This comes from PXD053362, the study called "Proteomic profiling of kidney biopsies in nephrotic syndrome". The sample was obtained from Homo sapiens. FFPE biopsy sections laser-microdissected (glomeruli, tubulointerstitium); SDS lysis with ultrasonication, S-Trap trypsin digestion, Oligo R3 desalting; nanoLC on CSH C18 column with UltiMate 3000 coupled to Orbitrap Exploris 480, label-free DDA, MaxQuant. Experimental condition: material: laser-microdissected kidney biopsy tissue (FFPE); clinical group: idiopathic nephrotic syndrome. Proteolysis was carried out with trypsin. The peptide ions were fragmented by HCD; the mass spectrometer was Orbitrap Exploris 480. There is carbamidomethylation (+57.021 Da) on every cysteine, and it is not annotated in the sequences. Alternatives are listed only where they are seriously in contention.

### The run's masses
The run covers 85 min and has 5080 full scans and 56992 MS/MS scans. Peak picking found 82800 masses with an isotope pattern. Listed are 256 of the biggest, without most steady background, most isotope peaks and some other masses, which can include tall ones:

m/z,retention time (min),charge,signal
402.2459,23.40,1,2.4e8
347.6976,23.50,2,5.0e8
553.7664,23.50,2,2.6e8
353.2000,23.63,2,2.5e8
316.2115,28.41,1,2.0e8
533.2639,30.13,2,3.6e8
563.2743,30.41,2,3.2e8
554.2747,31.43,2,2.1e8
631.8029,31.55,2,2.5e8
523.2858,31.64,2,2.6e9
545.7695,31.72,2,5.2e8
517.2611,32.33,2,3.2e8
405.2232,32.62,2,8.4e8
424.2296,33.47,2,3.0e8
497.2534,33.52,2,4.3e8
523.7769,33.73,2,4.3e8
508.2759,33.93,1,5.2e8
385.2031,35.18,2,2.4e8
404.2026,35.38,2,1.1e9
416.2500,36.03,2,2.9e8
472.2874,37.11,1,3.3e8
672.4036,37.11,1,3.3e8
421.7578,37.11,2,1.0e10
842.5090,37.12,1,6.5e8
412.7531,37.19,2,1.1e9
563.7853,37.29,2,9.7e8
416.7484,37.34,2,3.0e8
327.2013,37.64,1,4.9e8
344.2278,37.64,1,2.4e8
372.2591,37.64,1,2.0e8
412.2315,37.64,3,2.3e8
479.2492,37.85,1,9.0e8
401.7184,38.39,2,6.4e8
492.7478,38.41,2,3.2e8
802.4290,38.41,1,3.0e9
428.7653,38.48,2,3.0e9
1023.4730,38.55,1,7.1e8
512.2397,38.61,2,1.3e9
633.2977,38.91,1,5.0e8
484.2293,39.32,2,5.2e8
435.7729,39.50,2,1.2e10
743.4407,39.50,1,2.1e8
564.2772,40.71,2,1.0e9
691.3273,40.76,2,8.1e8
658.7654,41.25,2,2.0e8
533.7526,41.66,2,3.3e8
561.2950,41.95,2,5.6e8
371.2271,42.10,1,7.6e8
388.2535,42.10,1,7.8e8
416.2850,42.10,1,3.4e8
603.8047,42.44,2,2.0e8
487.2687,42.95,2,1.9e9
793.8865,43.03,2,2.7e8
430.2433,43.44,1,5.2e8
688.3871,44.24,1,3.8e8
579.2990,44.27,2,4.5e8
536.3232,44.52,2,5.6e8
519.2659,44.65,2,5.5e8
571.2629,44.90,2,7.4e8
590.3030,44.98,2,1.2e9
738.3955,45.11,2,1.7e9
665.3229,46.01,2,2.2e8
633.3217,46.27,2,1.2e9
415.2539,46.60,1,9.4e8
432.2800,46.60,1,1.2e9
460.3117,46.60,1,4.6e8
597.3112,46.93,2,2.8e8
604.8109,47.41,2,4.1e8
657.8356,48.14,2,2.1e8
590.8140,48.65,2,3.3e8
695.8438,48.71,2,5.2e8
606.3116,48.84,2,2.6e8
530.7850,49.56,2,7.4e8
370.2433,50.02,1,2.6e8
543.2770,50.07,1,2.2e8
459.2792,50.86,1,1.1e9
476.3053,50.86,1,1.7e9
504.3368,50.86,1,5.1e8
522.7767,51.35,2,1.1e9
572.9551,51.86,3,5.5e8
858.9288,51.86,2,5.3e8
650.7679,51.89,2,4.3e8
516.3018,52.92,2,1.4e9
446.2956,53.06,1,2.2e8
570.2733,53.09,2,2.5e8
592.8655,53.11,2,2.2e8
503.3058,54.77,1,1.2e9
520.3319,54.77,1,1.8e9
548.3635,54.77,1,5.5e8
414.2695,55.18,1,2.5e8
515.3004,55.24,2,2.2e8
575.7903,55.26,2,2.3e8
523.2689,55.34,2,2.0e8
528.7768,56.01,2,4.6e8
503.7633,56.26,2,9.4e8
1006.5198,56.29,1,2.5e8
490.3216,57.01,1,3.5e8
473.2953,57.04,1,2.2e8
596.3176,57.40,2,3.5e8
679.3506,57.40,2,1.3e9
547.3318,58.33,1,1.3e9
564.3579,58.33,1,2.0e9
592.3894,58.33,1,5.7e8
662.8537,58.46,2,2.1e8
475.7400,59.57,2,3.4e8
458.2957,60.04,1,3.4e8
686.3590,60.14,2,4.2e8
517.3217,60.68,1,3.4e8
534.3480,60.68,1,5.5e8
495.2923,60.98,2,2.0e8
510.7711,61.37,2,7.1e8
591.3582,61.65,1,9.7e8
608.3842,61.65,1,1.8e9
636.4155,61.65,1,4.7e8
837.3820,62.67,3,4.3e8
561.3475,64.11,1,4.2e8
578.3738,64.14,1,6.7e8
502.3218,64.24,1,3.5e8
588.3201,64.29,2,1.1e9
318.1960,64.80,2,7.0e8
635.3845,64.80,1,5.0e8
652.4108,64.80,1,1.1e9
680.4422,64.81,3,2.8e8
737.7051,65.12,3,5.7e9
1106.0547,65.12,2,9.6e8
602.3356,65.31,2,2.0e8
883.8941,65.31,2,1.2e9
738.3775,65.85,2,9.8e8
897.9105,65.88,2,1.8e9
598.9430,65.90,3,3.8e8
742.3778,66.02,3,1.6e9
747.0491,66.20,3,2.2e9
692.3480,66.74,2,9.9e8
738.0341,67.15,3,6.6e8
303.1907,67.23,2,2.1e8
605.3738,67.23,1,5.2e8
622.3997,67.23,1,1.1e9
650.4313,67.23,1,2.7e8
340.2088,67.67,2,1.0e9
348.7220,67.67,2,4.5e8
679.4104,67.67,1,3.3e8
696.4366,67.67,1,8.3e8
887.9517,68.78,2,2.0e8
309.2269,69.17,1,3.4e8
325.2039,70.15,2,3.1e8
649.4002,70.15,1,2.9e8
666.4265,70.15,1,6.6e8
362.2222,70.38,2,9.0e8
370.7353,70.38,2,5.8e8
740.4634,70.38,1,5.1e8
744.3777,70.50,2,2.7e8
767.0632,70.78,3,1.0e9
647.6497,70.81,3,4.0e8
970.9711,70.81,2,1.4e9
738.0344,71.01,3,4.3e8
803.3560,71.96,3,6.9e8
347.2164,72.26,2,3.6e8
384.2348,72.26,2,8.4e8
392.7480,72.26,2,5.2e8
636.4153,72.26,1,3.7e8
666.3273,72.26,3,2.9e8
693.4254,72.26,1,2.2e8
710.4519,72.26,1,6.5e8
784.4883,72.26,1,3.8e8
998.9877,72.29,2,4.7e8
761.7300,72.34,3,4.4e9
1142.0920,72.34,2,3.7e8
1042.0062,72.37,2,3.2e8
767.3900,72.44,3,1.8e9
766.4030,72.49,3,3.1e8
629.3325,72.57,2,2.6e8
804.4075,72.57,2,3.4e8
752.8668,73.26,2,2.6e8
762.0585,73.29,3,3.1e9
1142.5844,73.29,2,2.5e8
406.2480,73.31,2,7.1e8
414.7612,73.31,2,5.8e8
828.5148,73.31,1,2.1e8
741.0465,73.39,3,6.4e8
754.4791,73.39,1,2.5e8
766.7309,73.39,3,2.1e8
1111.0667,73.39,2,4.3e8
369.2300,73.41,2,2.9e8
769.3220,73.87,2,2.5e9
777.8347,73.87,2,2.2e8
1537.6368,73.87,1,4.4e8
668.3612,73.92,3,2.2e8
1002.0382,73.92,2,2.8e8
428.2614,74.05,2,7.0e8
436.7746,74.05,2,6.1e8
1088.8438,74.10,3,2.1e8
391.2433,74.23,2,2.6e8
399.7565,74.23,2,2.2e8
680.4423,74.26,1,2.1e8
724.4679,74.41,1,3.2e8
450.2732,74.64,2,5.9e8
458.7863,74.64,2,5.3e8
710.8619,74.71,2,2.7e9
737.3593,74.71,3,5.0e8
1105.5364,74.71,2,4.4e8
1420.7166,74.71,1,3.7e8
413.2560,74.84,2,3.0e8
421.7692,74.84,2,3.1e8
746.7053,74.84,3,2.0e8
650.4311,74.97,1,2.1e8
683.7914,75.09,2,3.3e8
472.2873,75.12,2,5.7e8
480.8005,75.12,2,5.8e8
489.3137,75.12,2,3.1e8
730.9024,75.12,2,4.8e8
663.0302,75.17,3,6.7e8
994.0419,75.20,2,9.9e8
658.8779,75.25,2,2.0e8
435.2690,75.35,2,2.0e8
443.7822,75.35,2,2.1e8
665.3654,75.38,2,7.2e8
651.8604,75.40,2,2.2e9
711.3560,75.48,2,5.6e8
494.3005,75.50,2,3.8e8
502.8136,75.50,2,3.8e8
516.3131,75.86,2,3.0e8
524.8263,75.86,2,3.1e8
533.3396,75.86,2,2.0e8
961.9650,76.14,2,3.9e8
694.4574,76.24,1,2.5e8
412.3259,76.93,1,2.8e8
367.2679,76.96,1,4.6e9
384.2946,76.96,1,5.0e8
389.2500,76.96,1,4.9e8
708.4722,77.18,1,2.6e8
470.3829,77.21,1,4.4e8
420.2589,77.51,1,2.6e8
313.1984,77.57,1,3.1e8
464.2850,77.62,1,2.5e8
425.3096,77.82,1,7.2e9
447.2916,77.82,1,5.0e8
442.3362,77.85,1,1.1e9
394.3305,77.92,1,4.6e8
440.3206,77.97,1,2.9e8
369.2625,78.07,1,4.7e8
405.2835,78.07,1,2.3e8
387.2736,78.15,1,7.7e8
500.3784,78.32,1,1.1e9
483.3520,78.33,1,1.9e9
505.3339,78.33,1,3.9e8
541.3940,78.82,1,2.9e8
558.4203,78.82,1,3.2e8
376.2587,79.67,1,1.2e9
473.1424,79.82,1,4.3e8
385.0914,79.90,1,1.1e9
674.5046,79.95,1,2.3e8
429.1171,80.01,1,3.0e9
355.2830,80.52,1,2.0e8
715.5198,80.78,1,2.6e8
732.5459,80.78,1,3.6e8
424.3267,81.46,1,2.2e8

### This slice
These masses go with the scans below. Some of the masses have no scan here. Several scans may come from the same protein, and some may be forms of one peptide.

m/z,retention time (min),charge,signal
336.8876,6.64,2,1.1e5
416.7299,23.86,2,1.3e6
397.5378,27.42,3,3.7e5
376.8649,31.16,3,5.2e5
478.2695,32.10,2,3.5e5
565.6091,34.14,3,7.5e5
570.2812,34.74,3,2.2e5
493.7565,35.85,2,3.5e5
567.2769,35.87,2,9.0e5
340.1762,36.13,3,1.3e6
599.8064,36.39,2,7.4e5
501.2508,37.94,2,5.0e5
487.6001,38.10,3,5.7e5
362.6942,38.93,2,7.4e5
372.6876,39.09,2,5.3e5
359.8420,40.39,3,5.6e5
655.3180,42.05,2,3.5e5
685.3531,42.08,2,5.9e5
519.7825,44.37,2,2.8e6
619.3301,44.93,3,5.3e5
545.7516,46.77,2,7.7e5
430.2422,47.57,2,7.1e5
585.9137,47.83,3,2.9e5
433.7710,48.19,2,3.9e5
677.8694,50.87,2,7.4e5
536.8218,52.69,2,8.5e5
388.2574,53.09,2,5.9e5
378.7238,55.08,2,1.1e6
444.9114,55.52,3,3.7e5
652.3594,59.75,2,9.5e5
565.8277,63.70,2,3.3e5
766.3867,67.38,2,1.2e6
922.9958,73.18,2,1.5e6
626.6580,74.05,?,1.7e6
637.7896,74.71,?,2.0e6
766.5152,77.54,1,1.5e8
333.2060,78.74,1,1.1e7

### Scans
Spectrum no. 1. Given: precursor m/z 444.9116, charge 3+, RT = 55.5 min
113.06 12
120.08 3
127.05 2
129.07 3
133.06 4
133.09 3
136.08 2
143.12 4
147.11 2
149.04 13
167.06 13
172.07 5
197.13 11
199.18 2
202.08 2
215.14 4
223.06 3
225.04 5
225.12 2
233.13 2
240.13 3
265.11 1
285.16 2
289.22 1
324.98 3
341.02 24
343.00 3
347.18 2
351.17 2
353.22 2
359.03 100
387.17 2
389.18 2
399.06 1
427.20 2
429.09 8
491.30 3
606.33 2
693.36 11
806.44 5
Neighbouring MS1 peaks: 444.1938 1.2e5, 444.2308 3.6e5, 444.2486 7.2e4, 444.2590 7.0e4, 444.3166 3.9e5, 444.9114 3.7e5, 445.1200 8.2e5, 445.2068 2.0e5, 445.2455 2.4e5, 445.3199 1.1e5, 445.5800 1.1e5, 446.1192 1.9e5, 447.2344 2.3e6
Matches:
* EIGNIISDAMK[+14.0157]K (prob. 30%)
* EIGNIISDAMKK[+14.0157] (prob. 5%)
The peaks do not settle the modification site.
Source protein: 60 kDa heat shock protein, mitochondrial (HSPD1, P10809), if the peptide is right
Matched peaks (top candidate):
147.11,y1
215.14,a2
225.12,b2-H2O
289.22,y2
347.18,y6++
491.30,y4
606.33,y5
693.36,y6
806.44,y7

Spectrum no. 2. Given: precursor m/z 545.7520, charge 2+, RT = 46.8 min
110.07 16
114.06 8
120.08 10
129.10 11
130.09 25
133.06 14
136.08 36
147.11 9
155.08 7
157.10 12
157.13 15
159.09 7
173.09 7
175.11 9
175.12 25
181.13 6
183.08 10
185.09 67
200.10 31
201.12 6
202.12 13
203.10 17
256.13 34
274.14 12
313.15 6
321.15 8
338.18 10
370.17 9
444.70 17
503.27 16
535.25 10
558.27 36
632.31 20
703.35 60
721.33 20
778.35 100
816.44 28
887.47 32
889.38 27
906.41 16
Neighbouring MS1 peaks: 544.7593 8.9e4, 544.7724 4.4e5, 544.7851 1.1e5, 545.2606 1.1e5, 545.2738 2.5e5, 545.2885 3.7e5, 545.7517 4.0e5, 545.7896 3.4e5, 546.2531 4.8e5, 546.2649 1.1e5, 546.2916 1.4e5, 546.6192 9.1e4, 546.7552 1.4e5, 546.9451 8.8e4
Matches:
* [+42.0106]-AAQGYGYYR (prob. 99%)
Source protein: Glucose-6-phosphate exchanger SLC37A4 (SLC37A4, O43826)
Matched peaks:
114.06,b1
136.08,imm(Y)
157.10,a2
185.09,b2
200.10,int(AQ)
313.15,b3
321.15,y2-NH3
338.18,y2
370.17,b4
558.27,y4
721.33,y5
778.35,y6
889.38,y7-NH3
906.41,y7

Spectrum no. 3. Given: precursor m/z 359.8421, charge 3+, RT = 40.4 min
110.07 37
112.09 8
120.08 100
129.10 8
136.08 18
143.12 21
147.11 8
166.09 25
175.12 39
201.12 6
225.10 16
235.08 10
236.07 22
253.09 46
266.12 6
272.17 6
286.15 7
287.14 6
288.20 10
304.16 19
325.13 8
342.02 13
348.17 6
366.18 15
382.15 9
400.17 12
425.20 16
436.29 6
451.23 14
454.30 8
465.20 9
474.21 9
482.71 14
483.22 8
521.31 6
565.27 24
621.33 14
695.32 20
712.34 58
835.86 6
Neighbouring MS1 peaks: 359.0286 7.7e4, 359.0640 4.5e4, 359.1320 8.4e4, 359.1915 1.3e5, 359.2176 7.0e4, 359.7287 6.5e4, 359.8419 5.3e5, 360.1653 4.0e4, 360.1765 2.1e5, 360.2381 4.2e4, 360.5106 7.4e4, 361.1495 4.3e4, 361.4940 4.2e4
Matches:
* LDHFNFER (prob. 99%)
Source protein: Dipeptidyl peptidase 2 (DPP7, Q9UHL4)
Matched peaks:
110.07,imm(H)
112.09,imm(R-NH3)
120.08,imm(F)
175.12,y1
201.12,a2
225.10,int(DH-CO)
253.09,int(DH)
286.15,y2-H2O
287.14,y2-NH3
304.16,y2
348.17,b3-H2O
366.18,b3
425.20,y6++
451.23,y3
474.21,y7-NH3++
482.71,y7++
565.27,y4
695.32,y5-NH3
712.34,y5

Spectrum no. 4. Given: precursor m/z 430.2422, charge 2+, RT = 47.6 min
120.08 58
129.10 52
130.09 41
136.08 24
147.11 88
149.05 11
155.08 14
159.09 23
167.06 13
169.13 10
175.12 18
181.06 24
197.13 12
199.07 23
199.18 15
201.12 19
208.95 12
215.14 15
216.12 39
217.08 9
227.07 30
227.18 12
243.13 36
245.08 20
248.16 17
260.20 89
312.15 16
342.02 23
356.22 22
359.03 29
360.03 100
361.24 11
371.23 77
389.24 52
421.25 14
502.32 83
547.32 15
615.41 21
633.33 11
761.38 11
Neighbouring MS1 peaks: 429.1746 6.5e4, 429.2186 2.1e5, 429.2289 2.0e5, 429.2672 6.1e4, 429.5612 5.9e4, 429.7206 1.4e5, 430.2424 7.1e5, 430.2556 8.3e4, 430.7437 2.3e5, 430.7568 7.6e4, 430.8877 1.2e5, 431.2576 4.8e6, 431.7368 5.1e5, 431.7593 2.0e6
Matches:
* EDIIELK (prob. 99%)
Source protein: Cubilin (CUBN, O60494)
Matched peaks:
129.10,y1-H2O
130.09,y1-NH3
147.11,y1
199.18,int(II-CO)
215.14,int(IE-CO)
217.08,a2
227.07,b2-H2O
227.18,int(II)
243.13,int(IE)
245.08,b2
260.20,y2
356.22,int(IIE)
371.23,y3-H2O
389.24,y3
502.32,y4
615.41,y5

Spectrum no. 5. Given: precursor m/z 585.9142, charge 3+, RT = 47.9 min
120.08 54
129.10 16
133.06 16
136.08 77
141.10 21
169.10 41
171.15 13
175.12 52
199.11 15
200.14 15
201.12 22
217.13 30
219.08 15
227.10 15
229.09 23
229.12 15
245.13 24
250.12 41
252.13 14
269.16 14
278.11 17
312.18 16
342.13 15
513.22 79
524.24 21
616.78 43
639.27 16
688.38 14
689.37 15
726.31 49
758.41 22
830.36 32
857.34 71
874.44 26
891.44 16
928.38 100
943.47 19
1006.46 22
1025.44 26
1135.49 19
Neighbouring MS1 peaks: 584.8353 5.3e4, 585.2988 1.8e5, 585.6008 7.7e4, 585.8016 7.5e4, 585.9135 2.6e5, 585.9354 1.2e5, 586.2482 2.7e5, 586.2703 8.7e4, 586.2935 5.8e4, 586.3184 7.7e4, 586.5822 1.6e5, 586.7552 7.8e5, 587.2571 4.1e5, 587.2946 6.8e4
Matches:
* NYDMPEDSDTYLHR (prob. 99%)
Source protein: Spliceosome RNA helicase DDX39B (DDX39B, Q13838) (or a close relative)
Matched peaks:
136.08,imm(Y)
175.12,y1
250.12,a2
278.11,b2
312.18,y2
342.13,int(PED)
616.78,y10++
689.37,y5
891.44,y7
1006.46,y8
1135.49,y9

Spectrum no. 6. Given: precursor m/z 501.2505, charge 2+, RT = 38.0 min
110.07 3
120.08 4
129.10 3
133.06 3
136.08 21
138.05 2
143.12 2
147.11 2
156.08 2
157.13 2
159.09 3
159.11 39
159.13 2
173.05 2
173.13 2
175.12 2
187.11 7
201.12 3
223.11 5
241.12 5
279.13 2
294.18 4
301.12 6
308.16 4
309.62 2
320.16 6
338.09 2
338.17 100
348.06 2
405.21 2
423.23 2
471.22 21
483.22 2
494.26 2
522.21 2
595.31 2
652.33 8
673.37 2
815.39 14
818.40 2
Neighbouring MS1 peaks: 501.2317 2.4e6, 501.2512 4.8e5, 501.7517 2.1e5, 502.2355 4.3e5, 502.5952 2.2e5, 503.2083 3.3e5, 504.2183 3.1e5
Matches:
* SVYGTAEFK (prob. 99%)
Source protein: Uncharacterized protein MISP3 (MISP3, Q96FF7)
Matched peaks:
120.08,imm(F)
129.10,y1-H2O
136.08,imm(Y)
147.11,y1
159.11,a2
187.11,b2
294.18,y2
320.16,int(VYG)
405.21,y3-H2O
423.23,y3
494.26,y4
595.31,y5
652.33,y6
815.39,y7

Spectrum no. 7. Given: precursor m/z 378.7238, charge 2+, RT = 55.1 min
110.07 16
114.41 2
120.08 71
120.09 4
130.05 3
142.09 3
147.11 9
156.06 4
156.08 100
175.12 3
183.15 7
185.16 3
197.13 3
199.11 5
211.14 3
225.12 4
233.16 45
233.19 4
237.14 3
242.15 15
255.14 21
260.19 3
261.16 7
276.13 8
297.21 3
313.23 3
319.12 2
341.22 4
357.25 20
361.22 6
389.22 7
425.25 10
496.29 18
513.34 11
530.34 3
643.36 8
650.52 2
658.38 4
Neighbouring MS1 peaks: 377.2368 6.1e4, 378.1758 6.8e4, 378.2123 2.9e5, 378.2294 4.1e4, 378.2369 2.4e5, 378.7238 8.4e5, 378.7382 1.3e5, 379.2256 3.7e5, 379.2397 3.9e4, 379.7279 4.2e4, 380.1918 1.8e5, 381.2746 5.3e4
Matches:
* LFAGLVH (prob. 99%)
Source protein: Lambda-crystallin homolog (CRYL1, Q9Y2S2)
Matched peaks:
110.07,imm(H)
120.08,imm(F)
156.08,y1
233.16,a2
242.15,int(AGL)
255.14,y2
261.16,b2
276.13,int(FAG)
341.22,int(AGLV)
361.22,a4
389.22,b4
425.25,y4
496.29,y5
643.36,y6

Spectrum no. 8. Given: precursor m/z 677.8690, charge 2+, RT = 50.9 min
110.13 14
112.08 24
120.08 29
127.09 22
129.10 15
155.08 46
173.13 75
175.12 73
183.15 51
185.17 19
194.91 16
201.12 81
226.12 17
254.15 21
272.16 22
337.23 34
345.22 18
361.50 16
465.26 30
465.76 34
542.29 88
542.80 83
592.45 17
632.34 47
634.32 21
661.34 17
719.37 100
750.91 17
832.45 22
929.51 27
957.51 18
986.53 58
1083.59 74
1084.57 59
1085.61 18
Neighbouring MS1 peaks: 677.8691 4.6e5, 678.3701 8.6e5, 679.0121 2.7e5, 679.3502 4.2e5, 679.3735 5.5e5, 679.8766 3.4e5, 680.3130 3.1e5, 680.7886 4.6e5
Matches:
* SLAPGPISGTEGLR (prob. 99%)
Source protein: Peroxisomal 2,4-dienoyl-CoA reductase [(3E)-enoyl-CoA-producing] (DECR2, Q9NUI1)
Matched peaks:
127.09,int(PG-CO)
155.08,int(PG)
173.13,a2
175.12,y1
201.12,b2
226.12,int(APG)
254.15,b3-H2O
272.16,b3
345.22,y3
465.26,y9++
465.76,y9++ M+1
542.29,y11++
632.34,y6
719.37,y7
832.45,y8
929.51,y9
986.53,y10
1083.59,y11

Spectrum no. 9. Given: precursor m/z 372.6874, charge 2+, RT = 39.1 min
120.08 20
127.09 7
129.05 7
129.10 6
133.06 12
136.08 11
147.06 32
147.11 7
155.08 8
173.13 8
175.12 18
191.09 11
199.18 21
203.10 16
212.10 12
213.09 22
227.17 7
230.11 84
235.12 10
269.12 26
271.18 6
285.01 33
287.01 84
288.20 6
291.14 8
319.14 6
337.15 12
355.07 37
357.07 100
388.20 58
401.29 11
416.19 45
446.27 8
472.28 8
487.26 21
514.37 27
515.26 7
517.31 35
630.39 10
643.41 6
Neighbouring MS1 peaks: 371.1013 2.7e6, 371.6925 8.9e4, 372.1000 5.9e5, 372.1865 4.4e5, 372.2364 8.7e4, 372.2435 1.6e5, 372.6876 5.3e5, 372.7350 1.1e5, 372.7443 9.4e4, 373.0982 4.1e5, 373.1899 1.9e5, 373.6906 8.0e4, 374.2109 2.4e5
Matches: unidentified

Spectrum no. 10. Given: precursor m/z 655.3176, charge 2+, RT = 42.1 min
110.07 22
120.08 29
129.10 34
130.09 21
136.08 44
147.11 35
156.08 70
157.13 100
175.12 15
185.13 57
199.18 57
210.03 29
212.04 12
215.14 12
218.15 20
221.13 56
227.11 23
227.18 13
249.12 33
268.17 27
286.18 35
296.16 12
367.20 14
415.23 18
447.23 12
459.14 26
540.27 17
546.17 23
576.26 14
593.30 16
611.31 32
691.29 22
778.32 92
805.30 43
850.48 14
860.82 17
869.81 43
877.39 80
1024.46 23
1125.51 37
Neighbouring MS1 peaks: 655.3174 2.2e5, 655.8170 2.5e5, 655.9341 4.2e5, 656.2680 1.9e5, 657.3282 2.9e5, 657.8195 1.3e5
Matches:
* AITFVSDENDAK (prob. 99%)
Source protein: Spliceosome RNA helicase DDX39B (DDX39B, Q13838) (or a close relative)
Matched peaks:
120.08,imm(F)
129.10,y1-H2O
130.09,y1-NH3
147.11,y1
157.13,a2
185.13,b2
215.14,int(IT)
218.15,y2
221.13,int(TF-CO)
249.12,int(TF)
268.17,b3-H2O
286.18,b3
415.23,b4-H2O
576.26,y5
691.29,y6
778.32,y7
877.39,y8
1024.46,y9
1125.51,y10

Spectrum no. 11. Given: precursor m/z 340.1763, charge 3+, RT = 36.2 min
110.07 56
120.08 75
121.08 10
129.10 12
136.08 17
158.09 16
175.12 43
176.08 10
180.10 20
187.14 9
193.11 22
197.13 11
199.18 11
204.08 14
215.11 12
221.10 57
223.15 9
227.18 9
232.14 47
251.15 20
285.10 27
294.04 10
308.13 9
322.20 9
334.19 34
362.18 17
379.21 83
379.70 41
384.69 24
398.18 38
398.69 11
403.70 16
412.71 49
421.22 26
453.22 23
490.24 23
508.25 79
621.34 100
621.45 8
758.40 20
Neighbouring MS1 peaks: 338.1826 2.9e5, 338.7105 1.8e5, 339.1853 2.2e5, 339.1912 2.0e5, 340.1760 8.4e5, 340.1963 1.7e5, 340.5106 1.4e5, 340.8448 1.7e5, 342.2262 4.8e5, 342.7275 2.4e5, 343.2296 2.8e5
Matches:
* LM[+15.9949]HLEFGR (prob. 99%)
Source protein: Collagen alpha-3(VI) chain (COL6A3, P12111)
Matched peaks:
110.07,imm(H)
120.08,imm(F)
158.09,y1-NH3
175.12,y1
197.13,b2-CH4SO
215.11,y2-NH3
223.15,int(HL-CO)
232.14,y2
251.15,int(HL)
285.10,int(M[+15.9949]H)
334.19,b3-CH4SO
362.18,y3-NH3
379.21,y3
379.70,y6++
398.18,b3
421.22,y7-CH4SO++
453.22,y7++
490.24,y4-H2O
508.25,y4
621.34,y5
758.40,y6

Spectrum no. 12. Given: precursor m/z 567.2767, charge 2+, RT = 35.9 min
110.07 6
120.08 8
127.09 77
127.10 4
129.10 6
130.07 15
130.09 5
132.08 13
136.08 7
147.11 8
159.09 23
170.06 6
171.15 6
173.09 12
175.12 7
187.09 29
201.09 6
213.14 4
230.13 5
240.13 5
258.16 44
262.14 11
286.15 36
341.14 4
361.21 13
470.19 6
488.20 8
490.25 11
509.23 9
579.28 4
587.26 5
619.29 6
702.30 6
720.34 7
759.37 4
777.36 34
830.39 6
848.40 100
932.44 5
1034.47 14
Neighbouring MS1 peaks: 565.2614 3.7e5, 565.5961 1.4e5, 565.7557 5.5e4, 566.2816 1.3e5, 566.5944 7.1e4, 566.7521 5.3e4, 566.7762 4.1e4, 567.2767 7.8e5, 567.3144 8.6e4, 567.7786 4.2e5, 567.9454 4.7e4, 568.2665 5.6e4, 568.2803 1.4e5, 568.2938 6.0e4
Matches:
* VWAGTEEVDK (prob. 99%)
Source protein: Cubilin (CUBN, O60494)
Matched peaks:
129.10,y1-H2O
130.09,y1-NH3
147.11,y1
159.09,imm(W)
258.16,a2
262.14,y2
286.15,b2
361.21,y3
490.25,y4
509.23,y9-NH3++
619.29,y5
720.34,y6
777.36,y7
830.39,y8-H2O
848.40,y8
1034.47,y9

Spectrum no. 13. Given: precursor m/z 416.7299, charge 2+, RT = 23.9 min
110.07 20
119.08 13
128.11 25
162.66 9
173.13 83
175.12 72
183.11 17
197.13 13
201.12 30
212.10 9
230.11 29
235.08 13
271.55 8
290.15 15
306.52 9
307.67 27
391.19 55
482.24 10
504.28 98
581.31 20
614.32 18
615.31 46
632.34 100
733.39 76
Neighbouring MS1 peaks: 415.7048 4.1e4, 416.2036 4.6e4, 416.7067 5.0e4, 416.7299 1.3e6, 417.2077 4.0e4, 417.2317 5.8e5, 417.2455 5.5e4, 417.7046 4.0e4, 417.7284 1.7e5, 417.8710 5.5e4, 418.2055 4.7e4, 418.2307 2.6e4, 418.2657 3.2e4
Matches:
* VTQLTDR (prob. 99%)
Source protein: Desmoplakin (DSP, P15924)
Matched peaks:
173.13,a2
175.12,y1
183.11,b2-H2O
201.12,b2
212.10,int(TQ-H2O)
230.11,int(TQ)
290.15,y2
307.67,y5-H2O++
391.19,y3
504.28,y4
614.32,y5-H2O
615.31,y5-NH3
632.34,y5
733.39,y6

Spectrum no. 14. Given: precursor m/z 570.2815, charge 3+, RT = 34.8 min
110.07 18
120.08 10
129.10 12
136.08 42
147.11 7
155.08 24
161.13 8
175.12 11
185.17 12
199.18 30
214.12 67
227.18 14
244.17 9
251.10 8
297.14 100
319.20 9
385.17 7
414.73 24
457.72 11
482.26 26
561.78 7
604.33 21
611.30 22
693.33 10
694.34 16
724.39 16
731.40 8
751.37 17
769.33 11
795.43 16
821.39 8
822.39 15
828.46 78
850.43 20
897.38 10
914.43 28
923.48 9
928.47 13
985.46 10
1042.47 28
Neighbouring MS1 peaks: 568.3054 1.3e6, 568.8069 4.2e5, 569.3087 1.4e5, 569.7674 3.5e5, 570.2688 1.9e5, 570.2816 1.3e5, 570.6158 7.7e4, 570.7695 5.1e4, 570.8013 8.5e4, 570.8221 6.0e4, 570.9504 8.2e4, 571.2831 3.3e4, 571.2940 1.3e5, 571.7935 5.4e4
Matches: unidentified

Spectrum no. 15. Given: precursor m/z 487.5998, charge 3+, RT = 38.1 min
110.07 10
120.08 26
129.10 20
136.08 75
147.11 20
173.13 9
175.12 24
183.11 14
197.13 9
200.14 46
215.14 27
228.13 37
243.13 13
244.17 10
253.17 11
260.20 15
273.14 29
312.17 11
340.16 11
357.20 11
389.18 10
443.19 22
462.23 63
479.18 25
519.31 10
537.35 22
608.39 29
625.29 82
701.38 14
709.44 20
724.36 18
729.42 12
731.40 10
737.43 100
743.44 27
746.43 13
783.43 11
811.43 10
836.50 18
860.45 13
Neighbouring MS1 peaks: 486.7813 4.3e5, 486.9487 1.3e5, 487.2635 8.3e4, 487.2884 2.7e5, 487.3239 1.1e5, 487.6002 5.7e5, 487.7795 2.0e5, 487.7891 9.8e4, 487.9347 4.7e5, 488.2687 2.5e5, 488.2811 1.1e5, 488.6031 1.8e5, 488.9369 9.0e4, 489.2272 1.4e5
Matches:
* LRPVAAEVYGTER (prob. 99%)
Source protein: Lactotransferrin (LTF, P02788)
Matched peaks:
136.08,imm(Y)
175.12,y1
197.13,int(PV)
253.17,b2-NH3
462.23,y4
537.35,b5
608.39,b6
625.29,y5
709.44,a7
724.36,y6
737.43,b7
836.50,b8

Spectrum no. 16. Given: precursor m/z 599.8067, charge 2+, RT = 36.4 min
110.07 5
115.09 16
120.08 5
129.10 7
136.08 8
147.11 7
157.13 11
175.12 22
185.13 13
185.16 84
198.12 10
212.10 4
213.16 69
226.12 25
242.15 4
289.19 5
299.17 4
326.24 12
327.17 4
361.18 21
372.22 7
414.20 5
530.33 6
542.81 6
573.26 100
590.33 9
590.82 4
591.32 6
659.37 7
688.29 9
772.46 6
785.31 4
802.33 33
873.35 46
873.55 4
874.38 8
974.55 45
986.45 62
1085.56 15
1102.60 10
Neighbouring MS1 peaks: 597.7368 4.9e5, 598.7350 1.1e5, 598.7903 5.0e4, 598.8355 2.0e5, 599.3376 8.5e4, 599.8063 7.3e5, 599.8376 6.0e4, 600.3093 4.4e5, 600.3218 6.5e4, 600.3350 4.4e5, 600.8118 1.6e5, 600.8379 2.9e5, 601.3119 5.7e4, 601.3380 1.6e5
Matches:
* IVLANDPDADR (prob. 99%)
Source protein: Phosphopentomutase (PGM2, Q96G03)
Matched peaks:
175.12,y1
185.16,a2
213.16,b2
299.17,int(LAN)
326.24,b3
361.18,y3
414.20,int(LAND)
573.26,y5
688.29,y6
785.31,y7-NH3
802.33,y7
986.45,y9

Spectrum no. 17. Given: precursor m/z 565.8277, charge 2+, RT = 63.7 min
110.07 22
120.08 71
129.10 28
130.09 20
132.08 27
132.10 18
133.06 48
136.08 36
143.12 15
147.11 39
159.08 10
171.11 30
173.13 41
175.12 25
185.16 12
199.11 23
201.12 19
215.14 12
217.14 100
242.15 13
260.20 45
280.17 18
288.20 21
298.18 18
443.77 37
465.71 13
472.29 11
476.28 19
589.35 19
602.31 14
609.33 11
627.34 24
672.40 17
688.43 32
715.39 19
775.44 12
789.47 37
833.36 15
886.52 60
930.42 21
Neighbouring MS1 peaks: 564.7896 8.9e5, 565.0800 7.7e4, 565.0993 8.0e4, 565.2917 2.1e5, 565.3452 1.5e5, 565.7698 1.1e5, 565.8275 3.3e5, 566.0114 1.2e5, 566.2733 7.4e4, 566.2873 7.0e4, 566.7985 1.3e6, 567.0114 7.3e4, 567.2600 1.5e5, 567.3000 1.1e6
Matches:
* MLPTVITDIK (prob. 99%)
Source protein: 2-aminomuconic semialdehyde dehydrogenase (ALDH8A1, Q9H2A2)
Matched peaks:
129.10,y1-H2O
130.09,y1-NH3
147.11,y1
217.14,a2
260.20,y2
280.17,int(PTV-H2O)
298.18,int(PTV)
443.77,y8++
476.28,y4
589.35,y5
627.34,int(PTVITD)
688.43,y6
789.47,y7
886.52,y8

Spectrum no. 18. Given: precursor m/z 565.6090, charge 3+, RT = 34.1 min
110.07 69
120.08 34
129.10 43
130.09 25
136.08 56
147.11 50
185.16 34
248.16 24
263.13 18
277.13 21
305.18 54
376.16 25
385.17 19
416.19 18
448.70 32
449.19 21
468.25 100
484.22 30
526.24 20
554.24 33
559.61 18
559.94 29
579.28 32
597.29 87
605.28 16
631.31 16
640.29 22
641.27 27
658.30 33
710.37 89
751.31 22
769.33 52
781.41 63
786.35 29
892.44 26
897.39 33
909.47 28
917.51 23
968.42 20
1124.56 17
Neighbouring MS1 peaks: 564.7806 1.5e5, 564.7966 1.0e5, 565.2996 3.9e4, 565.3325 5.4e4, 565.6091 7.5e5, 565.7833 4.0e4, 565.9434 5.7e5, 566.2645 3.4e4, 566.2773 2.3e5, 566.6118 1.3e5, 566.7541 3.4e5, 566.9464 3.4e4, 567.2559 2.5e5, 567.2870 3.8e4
Matches:
* QGTFHSQQALEYGTK (prob. 99%)
Source protein: Succinate--CoA ligase [ADP/GDP-forming] subunit alpha, mitochondrial (SUCLG1, P53597)
Matched peaks:
110.07,imm(H)
120.08,imm(F)
129.10,y1-H2O
130.09,y1-NH3
136.08,imm(Y)
147.11,y1
248.16,y2
277.13,b5-H2O++
305.18,y3
385.17,b7-NH3++
416.19,b4-H2O
448.70,b8-H2O++
449.19,b8-NH3++
468.25,y4
484.22,b9-H2O++
554.24,b5-NH3
559.61,precursor-H2O+++
559.94,precursor-H2O+++ M+1
579.28,y5-H2O
597.29,y5
605.28,b11-H2O++
631.31,y11++
640.29,b6-H2O
641.27,b6-NH3
658.30,b6
710.37,y6
769.33,b7-NH3
781.41,y7
786.35,b7
892.44,y8-NH3
897.39,b8-NH3
909.47,y8
968.42,b9-NH3
1124.56,y10

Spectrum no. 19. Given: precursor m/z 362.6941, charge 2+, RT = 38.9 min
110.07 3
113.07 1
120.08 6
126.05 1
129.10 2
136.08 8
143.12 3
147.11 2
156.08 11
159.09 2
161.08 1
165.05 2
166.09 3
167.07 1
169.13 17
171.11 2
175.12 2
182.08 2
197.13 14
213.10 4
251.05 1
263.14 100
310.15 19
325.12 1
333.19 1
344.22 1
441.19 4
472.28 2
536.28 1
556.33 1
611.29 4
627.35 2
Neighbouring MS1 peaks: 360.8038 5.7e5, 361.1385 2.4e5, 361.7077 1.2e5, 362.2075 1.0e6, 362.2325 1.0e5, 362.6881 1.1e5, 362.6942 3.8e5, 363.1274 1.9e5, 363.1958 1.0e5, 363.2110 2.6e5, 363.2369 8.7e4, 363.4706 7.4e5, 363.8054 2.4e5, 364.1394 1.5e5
Matches:
* IGIMPGH (prob. 99%)
Source protein: Succinate--CoA ligase [ADP/GDP-forming] subunit alpha, mitochondrial (SUCLG1, P53597)
Matched peaks:
110.07,imm(H)
143.12,a2
156.08,y1
171.11,b2
213.10,y2
310.15,y3
441.19,y4
611.29,y6

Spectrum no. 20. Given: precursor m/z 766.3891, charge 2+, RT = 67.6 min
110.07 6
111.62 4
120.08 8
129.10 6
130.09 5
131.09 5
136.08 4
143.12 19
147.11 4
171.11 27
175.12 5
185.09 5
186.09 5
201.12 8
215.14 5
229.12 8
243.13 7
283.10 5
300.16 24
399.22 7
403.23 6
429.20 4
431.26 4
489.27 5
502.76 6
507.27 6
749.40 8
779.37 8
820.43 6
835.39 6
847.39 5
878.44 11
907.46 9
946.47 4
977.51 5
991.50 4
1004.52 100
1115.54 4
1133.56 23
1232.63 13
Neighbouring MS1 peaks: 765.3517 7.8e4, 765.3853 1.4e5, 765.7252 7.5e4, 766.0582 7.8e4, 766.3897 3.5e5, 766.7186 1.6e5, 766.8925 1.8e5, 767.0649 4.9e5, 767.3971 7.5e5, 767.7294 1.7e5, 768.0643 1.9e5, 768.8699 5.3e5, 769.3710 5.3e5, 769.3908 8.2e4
Matches:
* GLEVEPSALEQGFR (prob. 99%)
Source protein: Haloacid dehalogenase-like hydrolase domain-containing protein 3 (HDHD3, Q9BSH5)
Matched peaks:
120.08,imm(F)
143.12,a2
171.11,b2
175.12,y1
185.09,int(PS)
186.09,int(QG)
201.12,int(EV-CO)
215.14,int(LE-CO)
229.12,int(EV)
243.13,int(LE)
300.16,b3
399.22,b4
502.76,y9++
507.27,y4
820.43,y7
907.46,y8
1004.52,y9
1115.54,y10-H2O
1133.56,y10
1232.63,y11

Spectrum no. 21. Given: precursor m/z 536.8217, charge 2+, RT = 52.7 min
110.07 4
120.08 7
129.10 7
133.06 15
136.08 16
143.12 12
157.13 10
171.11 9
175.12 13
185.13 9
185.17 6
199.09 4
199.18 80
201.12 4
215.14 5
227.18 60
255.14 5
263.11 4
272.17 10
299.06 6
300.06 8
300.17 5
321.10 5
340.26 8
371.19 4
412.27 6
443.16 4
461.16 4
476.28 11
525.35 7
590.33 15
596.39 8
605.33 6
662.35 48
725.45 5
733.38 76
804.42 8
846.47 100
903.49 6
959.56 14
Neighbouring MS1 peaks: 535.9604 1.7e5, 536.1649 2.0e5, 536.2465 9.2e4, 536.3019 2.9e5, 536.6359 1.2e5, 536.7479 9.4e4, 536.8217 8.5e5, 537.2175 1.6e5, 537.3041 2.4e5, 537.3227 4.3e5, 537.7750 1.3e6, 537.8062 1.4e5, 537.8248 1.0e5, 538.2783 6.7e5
Matches:
* ILLAGEITSR (prob. 99%)
Source protein: S-adenosylmethionine synthase isoform type-2 (MAT2A, P31153)
Matched peaks:
157.13,int(LA-CO)
175.12,y1
185.13,int(LA)
199.18,a2
215.14,int(IT)
227.18,b2
340.26,b3
371.19,int(LAGE)
476.28,y4
605.33,y5
662.35,y6
733.38,y7
846.47,y8
959.56,y9

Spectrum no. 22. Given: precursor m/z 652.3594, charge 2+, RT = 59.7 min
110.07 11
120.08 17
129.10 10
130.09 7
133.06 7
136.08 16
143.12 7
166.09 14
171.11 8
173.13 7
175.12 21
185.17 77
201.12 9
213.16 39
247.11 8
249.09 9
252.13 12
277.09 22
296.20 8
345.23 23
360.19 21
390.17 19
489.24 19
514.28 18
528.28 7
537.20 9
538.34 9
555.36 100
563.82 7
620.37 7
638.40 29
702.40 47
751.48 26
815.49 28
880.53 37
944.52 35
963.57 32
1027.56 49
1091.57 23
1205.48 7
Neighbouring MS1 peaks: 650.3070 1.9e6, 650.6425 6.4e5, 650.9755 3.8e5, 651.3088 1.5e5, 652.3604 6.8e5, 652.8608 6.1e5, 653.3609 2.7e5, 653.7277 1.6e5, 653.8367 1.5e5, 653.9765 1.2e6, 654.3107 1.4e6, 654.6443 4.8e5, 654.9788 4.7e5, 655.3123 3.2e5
Matches:
* LVM[+15.9949]ELM[+15.9949]PIGLR (prob. 99%)
Source protein: Sodium/mannose cotransporter SLC5A10 (SLC5A10, A0PJK1)
Matched peaks:
143.12,int(IG-CO)
171.11,int(IG)
175.12,y1
185.17,a2
213.16,b2
247.11,int(VM[+15.9949])
249.09,int(M[+15.9949]E-CO)
277.09,int(M[+15.9949]E)
296.20,b3-CH4SO
345.23,y3
360.19,b3
390.17,int(M[+15.9949]EL)
489.24,b4
537.20,int(M[+15.9949]ELM[+15.9949])
538.34,y5-NH3
555.36,y5
638.40,y6-CH4SO
702.40,y6
751.48,y7-CH4SO
815.49,y7
880.53,y8-CH4SO
944.52,y8
1027.56,y9-CH4SO
1091.57,y9

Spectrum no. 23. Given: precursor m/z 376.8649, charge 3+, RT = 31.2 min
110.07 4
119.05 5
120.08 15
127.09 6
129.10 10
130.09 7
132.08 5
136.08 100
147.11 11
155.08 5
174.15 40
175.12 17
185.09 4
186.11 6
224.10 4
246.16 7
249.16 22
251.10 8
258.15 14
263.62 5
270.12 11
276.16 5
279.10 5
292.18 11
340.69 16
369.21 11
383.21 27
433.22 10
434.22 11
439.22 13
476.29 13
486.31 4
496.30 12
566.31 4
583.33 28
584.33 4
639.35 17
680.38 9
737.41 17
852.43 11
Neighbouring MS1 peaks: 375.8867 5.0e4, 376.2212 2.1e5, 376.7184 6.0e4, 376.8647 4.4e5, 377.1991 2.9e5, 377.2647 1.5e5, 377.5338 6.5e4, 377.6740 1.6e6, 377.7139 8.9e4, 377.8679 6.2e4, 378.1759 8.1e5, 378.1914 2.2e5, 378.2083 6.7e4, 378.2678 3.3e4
Matches:
* IYDGPSIHAR (prob. 99%)
Source protein: Cubilin (CUBN, O60494)
Matched peaks:
110.07,imm(H)
127.09,int(GP-CO)
136.08,imm(Y)
155.08,int(GP)
175.12,y1
185.09,int(PS)
246.16,y2
249.16,a2
251.10,int(YD-CO)
279.10,int(YD)
340.69,y6++
369.21,y7++
383.21,y3
433.22,b8-H2O++
496.30,y4
566.31,y5-NH3
583.33,y5
680.38,y6
737.41,y7
852.43,y8

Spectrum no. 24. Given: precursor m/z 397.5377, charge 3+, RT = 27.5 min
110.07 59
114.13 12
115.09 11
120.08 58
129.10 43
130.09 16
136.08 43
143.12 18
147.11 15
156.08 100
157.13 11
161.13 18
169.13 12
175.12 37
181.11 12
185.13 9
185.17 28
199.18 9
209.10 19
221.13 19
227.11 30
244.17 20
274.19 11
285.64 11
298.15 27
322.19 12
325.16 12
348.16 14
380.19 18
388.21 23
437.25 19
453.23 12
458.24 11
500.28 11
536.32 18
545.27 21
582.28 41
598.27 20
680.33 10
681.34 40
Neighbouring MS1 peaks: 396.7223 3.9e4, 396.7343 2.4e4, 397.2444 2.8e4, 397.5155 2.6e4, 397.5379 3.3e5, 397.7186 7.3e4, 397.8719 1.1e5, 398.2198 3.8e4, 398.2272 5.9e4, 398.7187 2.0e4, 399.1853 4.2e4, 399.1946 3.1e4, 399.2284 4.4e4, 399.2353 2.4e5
Matches:
* LAHMEP[+15.9949]VVAAH (prob. 55%)
* LAHM[+15.9949]EPVVAAH (prob. 40%)
The peaks do not settle the modification site.
Source protein: Haloacid dehalogenase-like hydrolase domain-containing protein 3 (HDHD3, Q9BSH5)
Matched peaks (top candidate):
110.07,imm(H)
156.08,y1
157.13,a2
185.13,b2
209.10,y2-H2O
227.11,y2
298.15,y3
322.19,b3
348.16,b6++
453.23,b4
582.28,b5

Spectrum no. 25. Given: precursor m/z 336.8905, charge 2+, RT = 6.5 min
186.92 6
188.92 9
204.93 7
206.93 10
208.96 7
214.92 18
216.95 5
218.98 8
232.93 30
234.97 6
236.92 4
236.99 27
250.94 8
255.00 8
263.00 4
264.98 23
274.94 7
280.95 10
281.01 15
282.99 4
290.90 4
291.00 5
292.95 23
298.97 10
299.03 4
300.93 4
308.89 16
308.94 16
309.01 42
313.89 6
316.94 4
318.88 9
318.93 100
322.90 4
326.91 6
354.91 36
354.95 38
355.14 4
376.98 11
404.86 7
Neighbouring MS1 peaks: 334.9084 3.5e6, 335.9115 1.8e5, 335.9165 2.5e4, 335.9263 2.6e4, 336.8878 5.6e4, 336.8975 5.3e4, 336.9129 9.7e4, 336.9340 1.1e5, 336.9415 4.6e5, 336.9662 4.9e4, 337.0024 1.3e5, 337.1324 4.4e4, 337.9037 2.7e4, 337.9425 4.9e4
Matches: not identified

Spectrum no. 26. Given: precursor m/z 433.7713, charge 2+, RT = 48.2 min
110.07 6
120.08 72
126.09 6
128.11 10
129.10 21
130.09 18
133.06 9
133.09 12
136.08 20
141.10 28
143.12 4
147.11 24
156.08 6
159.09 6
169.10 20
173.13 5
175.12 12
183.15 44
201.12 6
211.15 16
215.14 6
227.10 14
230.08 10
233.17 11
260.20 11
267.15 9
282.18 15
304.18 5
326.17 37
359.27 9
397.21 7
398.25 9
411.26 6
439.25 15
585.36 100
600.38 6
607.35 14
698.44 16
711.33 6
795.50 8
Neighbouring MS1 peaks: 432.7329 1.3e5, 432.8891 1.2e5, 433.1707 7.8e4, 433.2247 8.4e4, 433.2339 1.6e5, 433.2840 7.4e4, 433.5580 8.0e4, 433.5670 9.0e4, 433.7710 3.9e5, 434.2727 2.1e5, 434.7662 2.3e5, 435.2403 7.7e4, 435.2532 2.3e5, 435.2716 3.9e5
Matches:
* LAPP[+15.9949]P[+15.9949]VIK (prob. 65%)
Source protein: Collagen alpha-1(XIII) chain (COL13A1, Q5TAT6), if the peptide is right
Matched peaks:
129.10,y1-H2O
130.09,y1-NH3
147.11,y1
260.20,y2
282.18,b3
326.17,int(P[+15.9949]P[+15.9949]V)
359.27,y3
439.25,int(P[+15.9949]P[+15.9949]VI)
585.36,y5
607.35,b6

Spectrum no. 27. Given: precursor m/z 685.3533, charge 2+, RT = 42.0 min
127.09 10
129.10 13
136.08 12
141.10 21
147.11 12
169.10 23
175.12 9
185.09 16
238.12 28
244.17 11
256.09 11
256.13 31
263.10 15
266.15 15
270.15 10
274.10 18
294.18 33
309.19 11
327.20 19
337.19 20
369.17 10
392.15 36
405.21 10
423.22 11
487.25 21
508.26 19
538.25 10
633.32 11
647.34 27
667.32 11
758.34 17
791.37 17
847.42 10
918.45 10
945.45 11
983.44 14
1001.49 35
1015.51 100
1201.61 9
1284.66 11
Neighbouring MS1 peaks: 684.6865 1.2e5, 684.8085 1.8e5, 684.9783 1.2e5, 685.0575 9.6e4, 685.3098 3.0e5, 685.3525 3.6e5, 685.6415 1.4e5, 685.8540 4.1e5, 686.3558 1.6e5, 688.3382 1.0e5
Matches:
* APSVPAAEPE[+14.0157]YPK (prob. 60%)
* APSVPAAE[+14.0157]PEYPK (prob. 25%)
The peaks do not settle the modification site.
Source protein: Adenylate kinase 2, mitochondrial (AK2, P54819)
Matched peaks (top candidate):
129.10,y1-H2O
136.08,imm(Y)
141.10,a2
147.11,y1
169.10,b2
185.09,int(PS)
238.12,b3-H2O
244.17,y2
256.13,b3
337.19,b4-H2O
369.17,int(PAAE)
508.26,y9++
647.34,y5
847.42,y7
918.45,y8
1015.51,y9
1201.61,y11

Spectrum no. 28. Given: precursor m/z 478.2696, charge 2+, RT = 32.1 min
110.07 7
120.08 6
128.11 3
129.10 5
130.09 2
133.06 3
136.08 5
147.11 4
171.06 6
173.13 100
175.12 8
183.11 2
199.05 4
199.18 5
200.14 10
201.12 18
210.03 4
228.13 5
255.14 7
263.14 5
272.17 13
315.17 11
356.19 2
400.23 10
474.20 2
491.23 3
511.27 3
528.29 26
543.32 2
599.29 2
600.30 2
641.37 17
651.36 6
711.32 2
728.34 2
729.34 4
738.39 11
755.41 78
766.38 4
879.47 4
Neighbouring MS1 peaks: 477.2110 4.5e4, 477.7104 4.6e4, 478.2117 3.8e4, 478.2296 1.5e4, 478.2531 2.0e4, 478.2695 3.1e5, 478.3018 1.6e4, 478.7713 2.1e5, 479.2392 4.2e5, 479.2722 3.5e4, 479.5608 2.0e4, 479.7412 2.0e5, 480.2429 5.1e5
Matches:
* SINLQQPR (prob. 99%)
Source protein: Cubilin (CUBN, O60494)
Matched peaks:
173.13,a2
175.12,y1
183.11,b2-H2O
200.14,int(IN-CO)
201.12,b2
228.13,int(IN)
255.14,y2-NH3
272.17,y2
315.17,b3
356.19,int(NLQ)
400.23,y3
511.27,y4-NH3
528.29,y4
641.37,y5
738.39,y6-NH3
755.41,y6

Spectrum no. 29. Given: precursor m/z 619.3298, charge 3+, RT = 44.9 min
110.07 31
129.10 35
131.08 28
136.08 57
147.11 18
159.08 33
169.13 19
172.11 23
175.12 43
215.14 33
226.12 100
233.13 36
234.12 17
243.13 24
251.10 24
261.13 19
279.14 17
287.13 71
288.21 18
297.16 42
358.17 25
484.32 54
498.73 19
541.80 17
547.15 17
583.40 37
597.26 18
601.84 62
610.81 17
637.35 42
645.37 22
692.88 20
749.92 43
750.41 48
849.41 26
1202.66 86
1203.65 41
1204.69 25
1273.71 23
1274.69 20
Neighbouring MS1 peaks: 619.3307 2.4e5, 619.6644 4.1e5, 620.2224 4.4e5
Matches:
* SAQAPQAPGDNHVVPVLR (prob. 99%)
Source protein: Major vault protein (MVP, Q14764)
Matched peaks:
110.07,imm(H)
131.08,a2
159.08,b2
175.12,y1
226.12,int(PQ)
287.13,b3
288.21,y2
297.16,int(QAP)
358.17,b4
484.32,y4
583.40,y5
601.84,y11++
637.35,y12++
692.88,y13-NH3++
749.92,y14++
1202.66,y11
1273.71,y12

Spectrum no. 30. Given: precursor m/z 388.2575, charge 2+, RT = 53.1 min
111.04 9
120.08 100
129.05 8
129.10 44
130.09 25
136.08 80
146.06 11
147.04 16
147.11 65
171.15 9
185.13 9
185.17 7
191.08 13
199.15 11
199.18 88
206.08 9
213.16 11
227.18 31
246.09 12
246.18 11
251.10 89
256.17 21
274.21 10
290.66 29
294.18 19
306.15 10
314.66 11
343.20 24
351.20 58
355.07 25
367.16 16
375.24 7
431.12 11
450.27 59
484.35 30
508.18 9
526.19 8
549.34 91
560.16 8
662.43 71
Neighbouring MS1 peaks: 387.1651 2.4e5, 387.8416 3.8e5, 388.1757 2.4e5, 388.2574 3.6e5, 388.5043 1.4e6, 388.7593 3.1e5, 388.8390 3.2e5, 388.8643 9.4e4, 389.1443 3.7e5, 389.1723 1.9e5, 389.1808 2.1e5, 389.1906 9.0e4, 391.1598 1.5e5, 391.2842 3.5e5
Matches:
* ILVVGFK (prob. 98%)
Source protein: Solute carrier family 12 member 3 (SLC12A3, P55017)
Matched peaks:
120.08,imm(F)
129.10,y1-H2O
130.09,y1-NH3
147.11,y1
171.15,int(VV-CO)
185.17,int(LV-CO)
199.15,int(VV)
199.18,a2
213.16,int(LV)
227.18,b2
256.17,int(VVG)
294.18,y2
351.20,y3
450.27,y4
549.34,y5
662.43,y6

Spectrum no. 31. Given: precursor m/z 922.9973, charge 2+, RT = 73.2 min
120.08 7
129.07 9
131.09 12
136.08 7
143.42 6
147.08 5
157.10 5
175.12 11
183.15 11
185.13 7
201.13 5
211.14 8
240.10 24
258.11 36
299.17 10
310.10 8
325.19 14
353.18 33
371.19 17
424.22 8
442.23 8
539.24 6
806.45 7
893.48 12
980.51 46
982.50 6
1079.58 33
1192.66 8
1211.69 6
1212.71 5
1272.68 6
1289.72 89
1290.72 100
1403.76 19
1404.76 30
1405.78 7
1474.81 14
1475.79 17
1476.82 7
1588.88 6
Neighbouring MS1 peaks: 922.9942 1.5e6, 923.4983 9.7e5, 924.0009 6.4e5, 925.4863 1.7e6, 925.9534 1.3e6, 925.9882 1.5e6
Matches:
* EQLANPIVSSGNSLFLR (prob. 99%)
Source protein: Cubilin (CUBN, O60494)
Matched peaks:
120.08,imm(F)
175.12,y1
183.15,int(PI-CO)
211.14,int(PI)
240.10,b2-H2O
258.11,b2
299.17,int(LAN)
325.19,int(NPI)
353.18,b3-H2O
371.19,b3
424.22,b4-H2O
442.23,b4
539.24,b5-NH3
806.45,y7
893.48,y8
980.51,y9
1079.58,y10
1192.66,y11
1272.68,y12-NH3
1289.72,y12
1290.72,y12 M+1
1403.76,y13
1404.76,y13 M+1
1474.81,y14

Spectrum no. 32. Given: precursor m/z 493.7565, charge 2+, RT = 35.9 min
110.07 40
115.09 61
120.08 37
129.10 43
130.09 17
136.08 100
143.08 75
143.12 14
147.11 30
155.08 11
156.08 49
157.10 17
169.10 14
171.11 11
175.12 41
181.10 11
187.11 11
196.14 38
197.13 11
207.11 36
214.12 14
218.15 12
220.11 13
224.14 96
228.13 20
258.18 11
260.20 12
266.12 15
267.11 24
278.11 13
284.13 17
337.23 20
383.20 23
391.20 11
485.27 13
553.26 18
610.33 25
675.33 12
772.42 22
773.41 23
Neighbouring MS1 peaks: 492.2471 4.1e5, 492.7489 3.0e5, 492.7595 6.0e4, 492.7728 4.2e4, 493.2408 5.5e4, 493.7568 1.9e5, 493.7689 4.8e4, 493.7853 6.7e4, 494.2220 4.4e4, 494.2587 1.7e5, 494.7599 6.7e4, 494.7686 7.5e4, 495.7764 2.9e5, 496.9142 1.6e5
Matches:
* AAAYNLVQH (prob. 99%)
Source protein: ATP-dependent 6-phosphofructokinase, liver type (PFKL, P17858)
Matched peaks:
110.07,imm(H)
115.09,a2
136.08,imm(Y)
143.08,b2
156.08,y1
214.12,b3
228.13,int(NL)
267.11,y2-NH3
278.11,int(YN)
284.13,y2
383.20,y3
610.33,y5
773.41,y6

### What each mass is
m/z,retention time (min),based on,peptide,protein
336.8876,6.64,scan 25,no label,-
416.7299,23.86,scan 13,VTQLTDR,DSP
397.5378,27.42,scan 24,LAHMEP[+15.9949]VVAAH (site uncertain),HDHD3
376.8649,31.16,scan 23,IYDGPSIHAR,CUBN
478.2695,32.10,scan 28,SINLQQPR,CUBN
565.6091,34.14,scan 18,QGTFHSQQALEYGTK,SUCLG1
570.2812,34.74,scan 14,no label,-
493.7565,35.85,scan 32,AAAYNLVQH,PFKL
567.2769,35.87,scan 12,VWAGTEEVDK,CUBN
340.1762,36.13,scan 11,LM[+15.9949]HLEFGR,COL6A3
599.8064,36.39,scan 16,IVLANDPDADR,PGM2
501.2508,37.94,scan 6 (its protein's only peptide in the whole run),SVYGTAEFK,MISP3 (rests on one peptide)
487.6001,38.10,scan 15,LRPVAAEVYGTER,LTF
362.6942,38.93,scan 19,IGIMPGH,SUCLG1
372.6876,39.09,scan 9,no label,-
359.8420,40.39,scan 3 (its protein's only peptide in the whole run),LDHFNFER,DPP7 (rests on one peptide)
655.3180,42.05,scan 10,AITFVSDENDAK,DDX39B (or a close relative)
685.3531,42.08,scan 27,APSVPAAEPE[+14.0157]YPK (site uncertain),AK2
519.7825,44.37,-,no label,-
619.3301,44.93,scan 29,SAQAPQAPGDNHVVPVLR,MVP
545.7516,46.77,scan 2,[+42.0106]-AAQGYGYYR,SLC37A4
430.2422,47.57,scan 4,EDIIELK,CUBN
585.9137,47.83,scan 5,NYDMPEDSDTYLHR,DDX39B (or a close relative)
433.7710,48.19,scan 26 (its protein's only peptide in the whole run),LAPP[+15.9949]P[+15.9949]VIK (uncertain),"COL13A1, if the peptide is right (rests on one peptide)"
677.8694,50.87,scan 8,SLAPGPISGTEGLR,DECR2
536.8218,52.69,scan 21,ILLAGEITSR,MAT2A
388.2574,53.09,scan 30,ILVVGFK,SLC12A3
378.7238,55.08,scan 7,LFAGLVH,CRYL1
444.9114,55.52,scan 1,EIGNIISDAMK[+14.0157]K (only a guess),"HSPD1, if the peptide is right"
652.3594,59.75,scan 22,LVM[+15.9949]ELM[+15.9949]PIGLR,SLC5A10
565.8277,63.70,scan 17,MLPTVITDIK,ALDH8A1
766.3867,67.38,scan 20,GLEVEPSALEQGFR,HDHD3
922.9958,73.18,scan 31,EQLANPIVSSGNSLFLR,CUBN
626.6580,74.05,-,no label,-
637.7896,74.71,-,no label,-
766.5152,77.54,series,"probably a PEG-type polymer or detergent, one of a series with steps of C2H4O",-
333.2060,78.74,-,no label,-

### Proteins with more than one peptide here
- Scans 4, 12, 23, 28 and 31: 5 peptides of Cubilin (CUBN, O60494). These scans cover residues 36-43, 90-96, 1584-1600, 1912-1921 and 2867-2876 of its 3623 residues.
- Scans 5 and 10: 2 peptides of Spliceosome RNA helicase DDX39B (DDX39B, Q13838). These scans cover residues 361-374 and 387-398 of its 428 residues. Each could also come from a close relative.
- Scans 18 and 19: 2 peptides of Succinate--CoA ligase [ADP/GDP-forming] subunit alpha, mitochondrial (SUCLG1, P53597). These scans cover residues 67-81 and 183-189 of its 346 residues.
- Scans 20 and 24: 2 peptides of Haloacid dehalogenase-like hydrolase domain-containing protein 3 (HDHD3, Q9BSH5). These scans cover residues 37-50 and 179-189 of its 251 residues.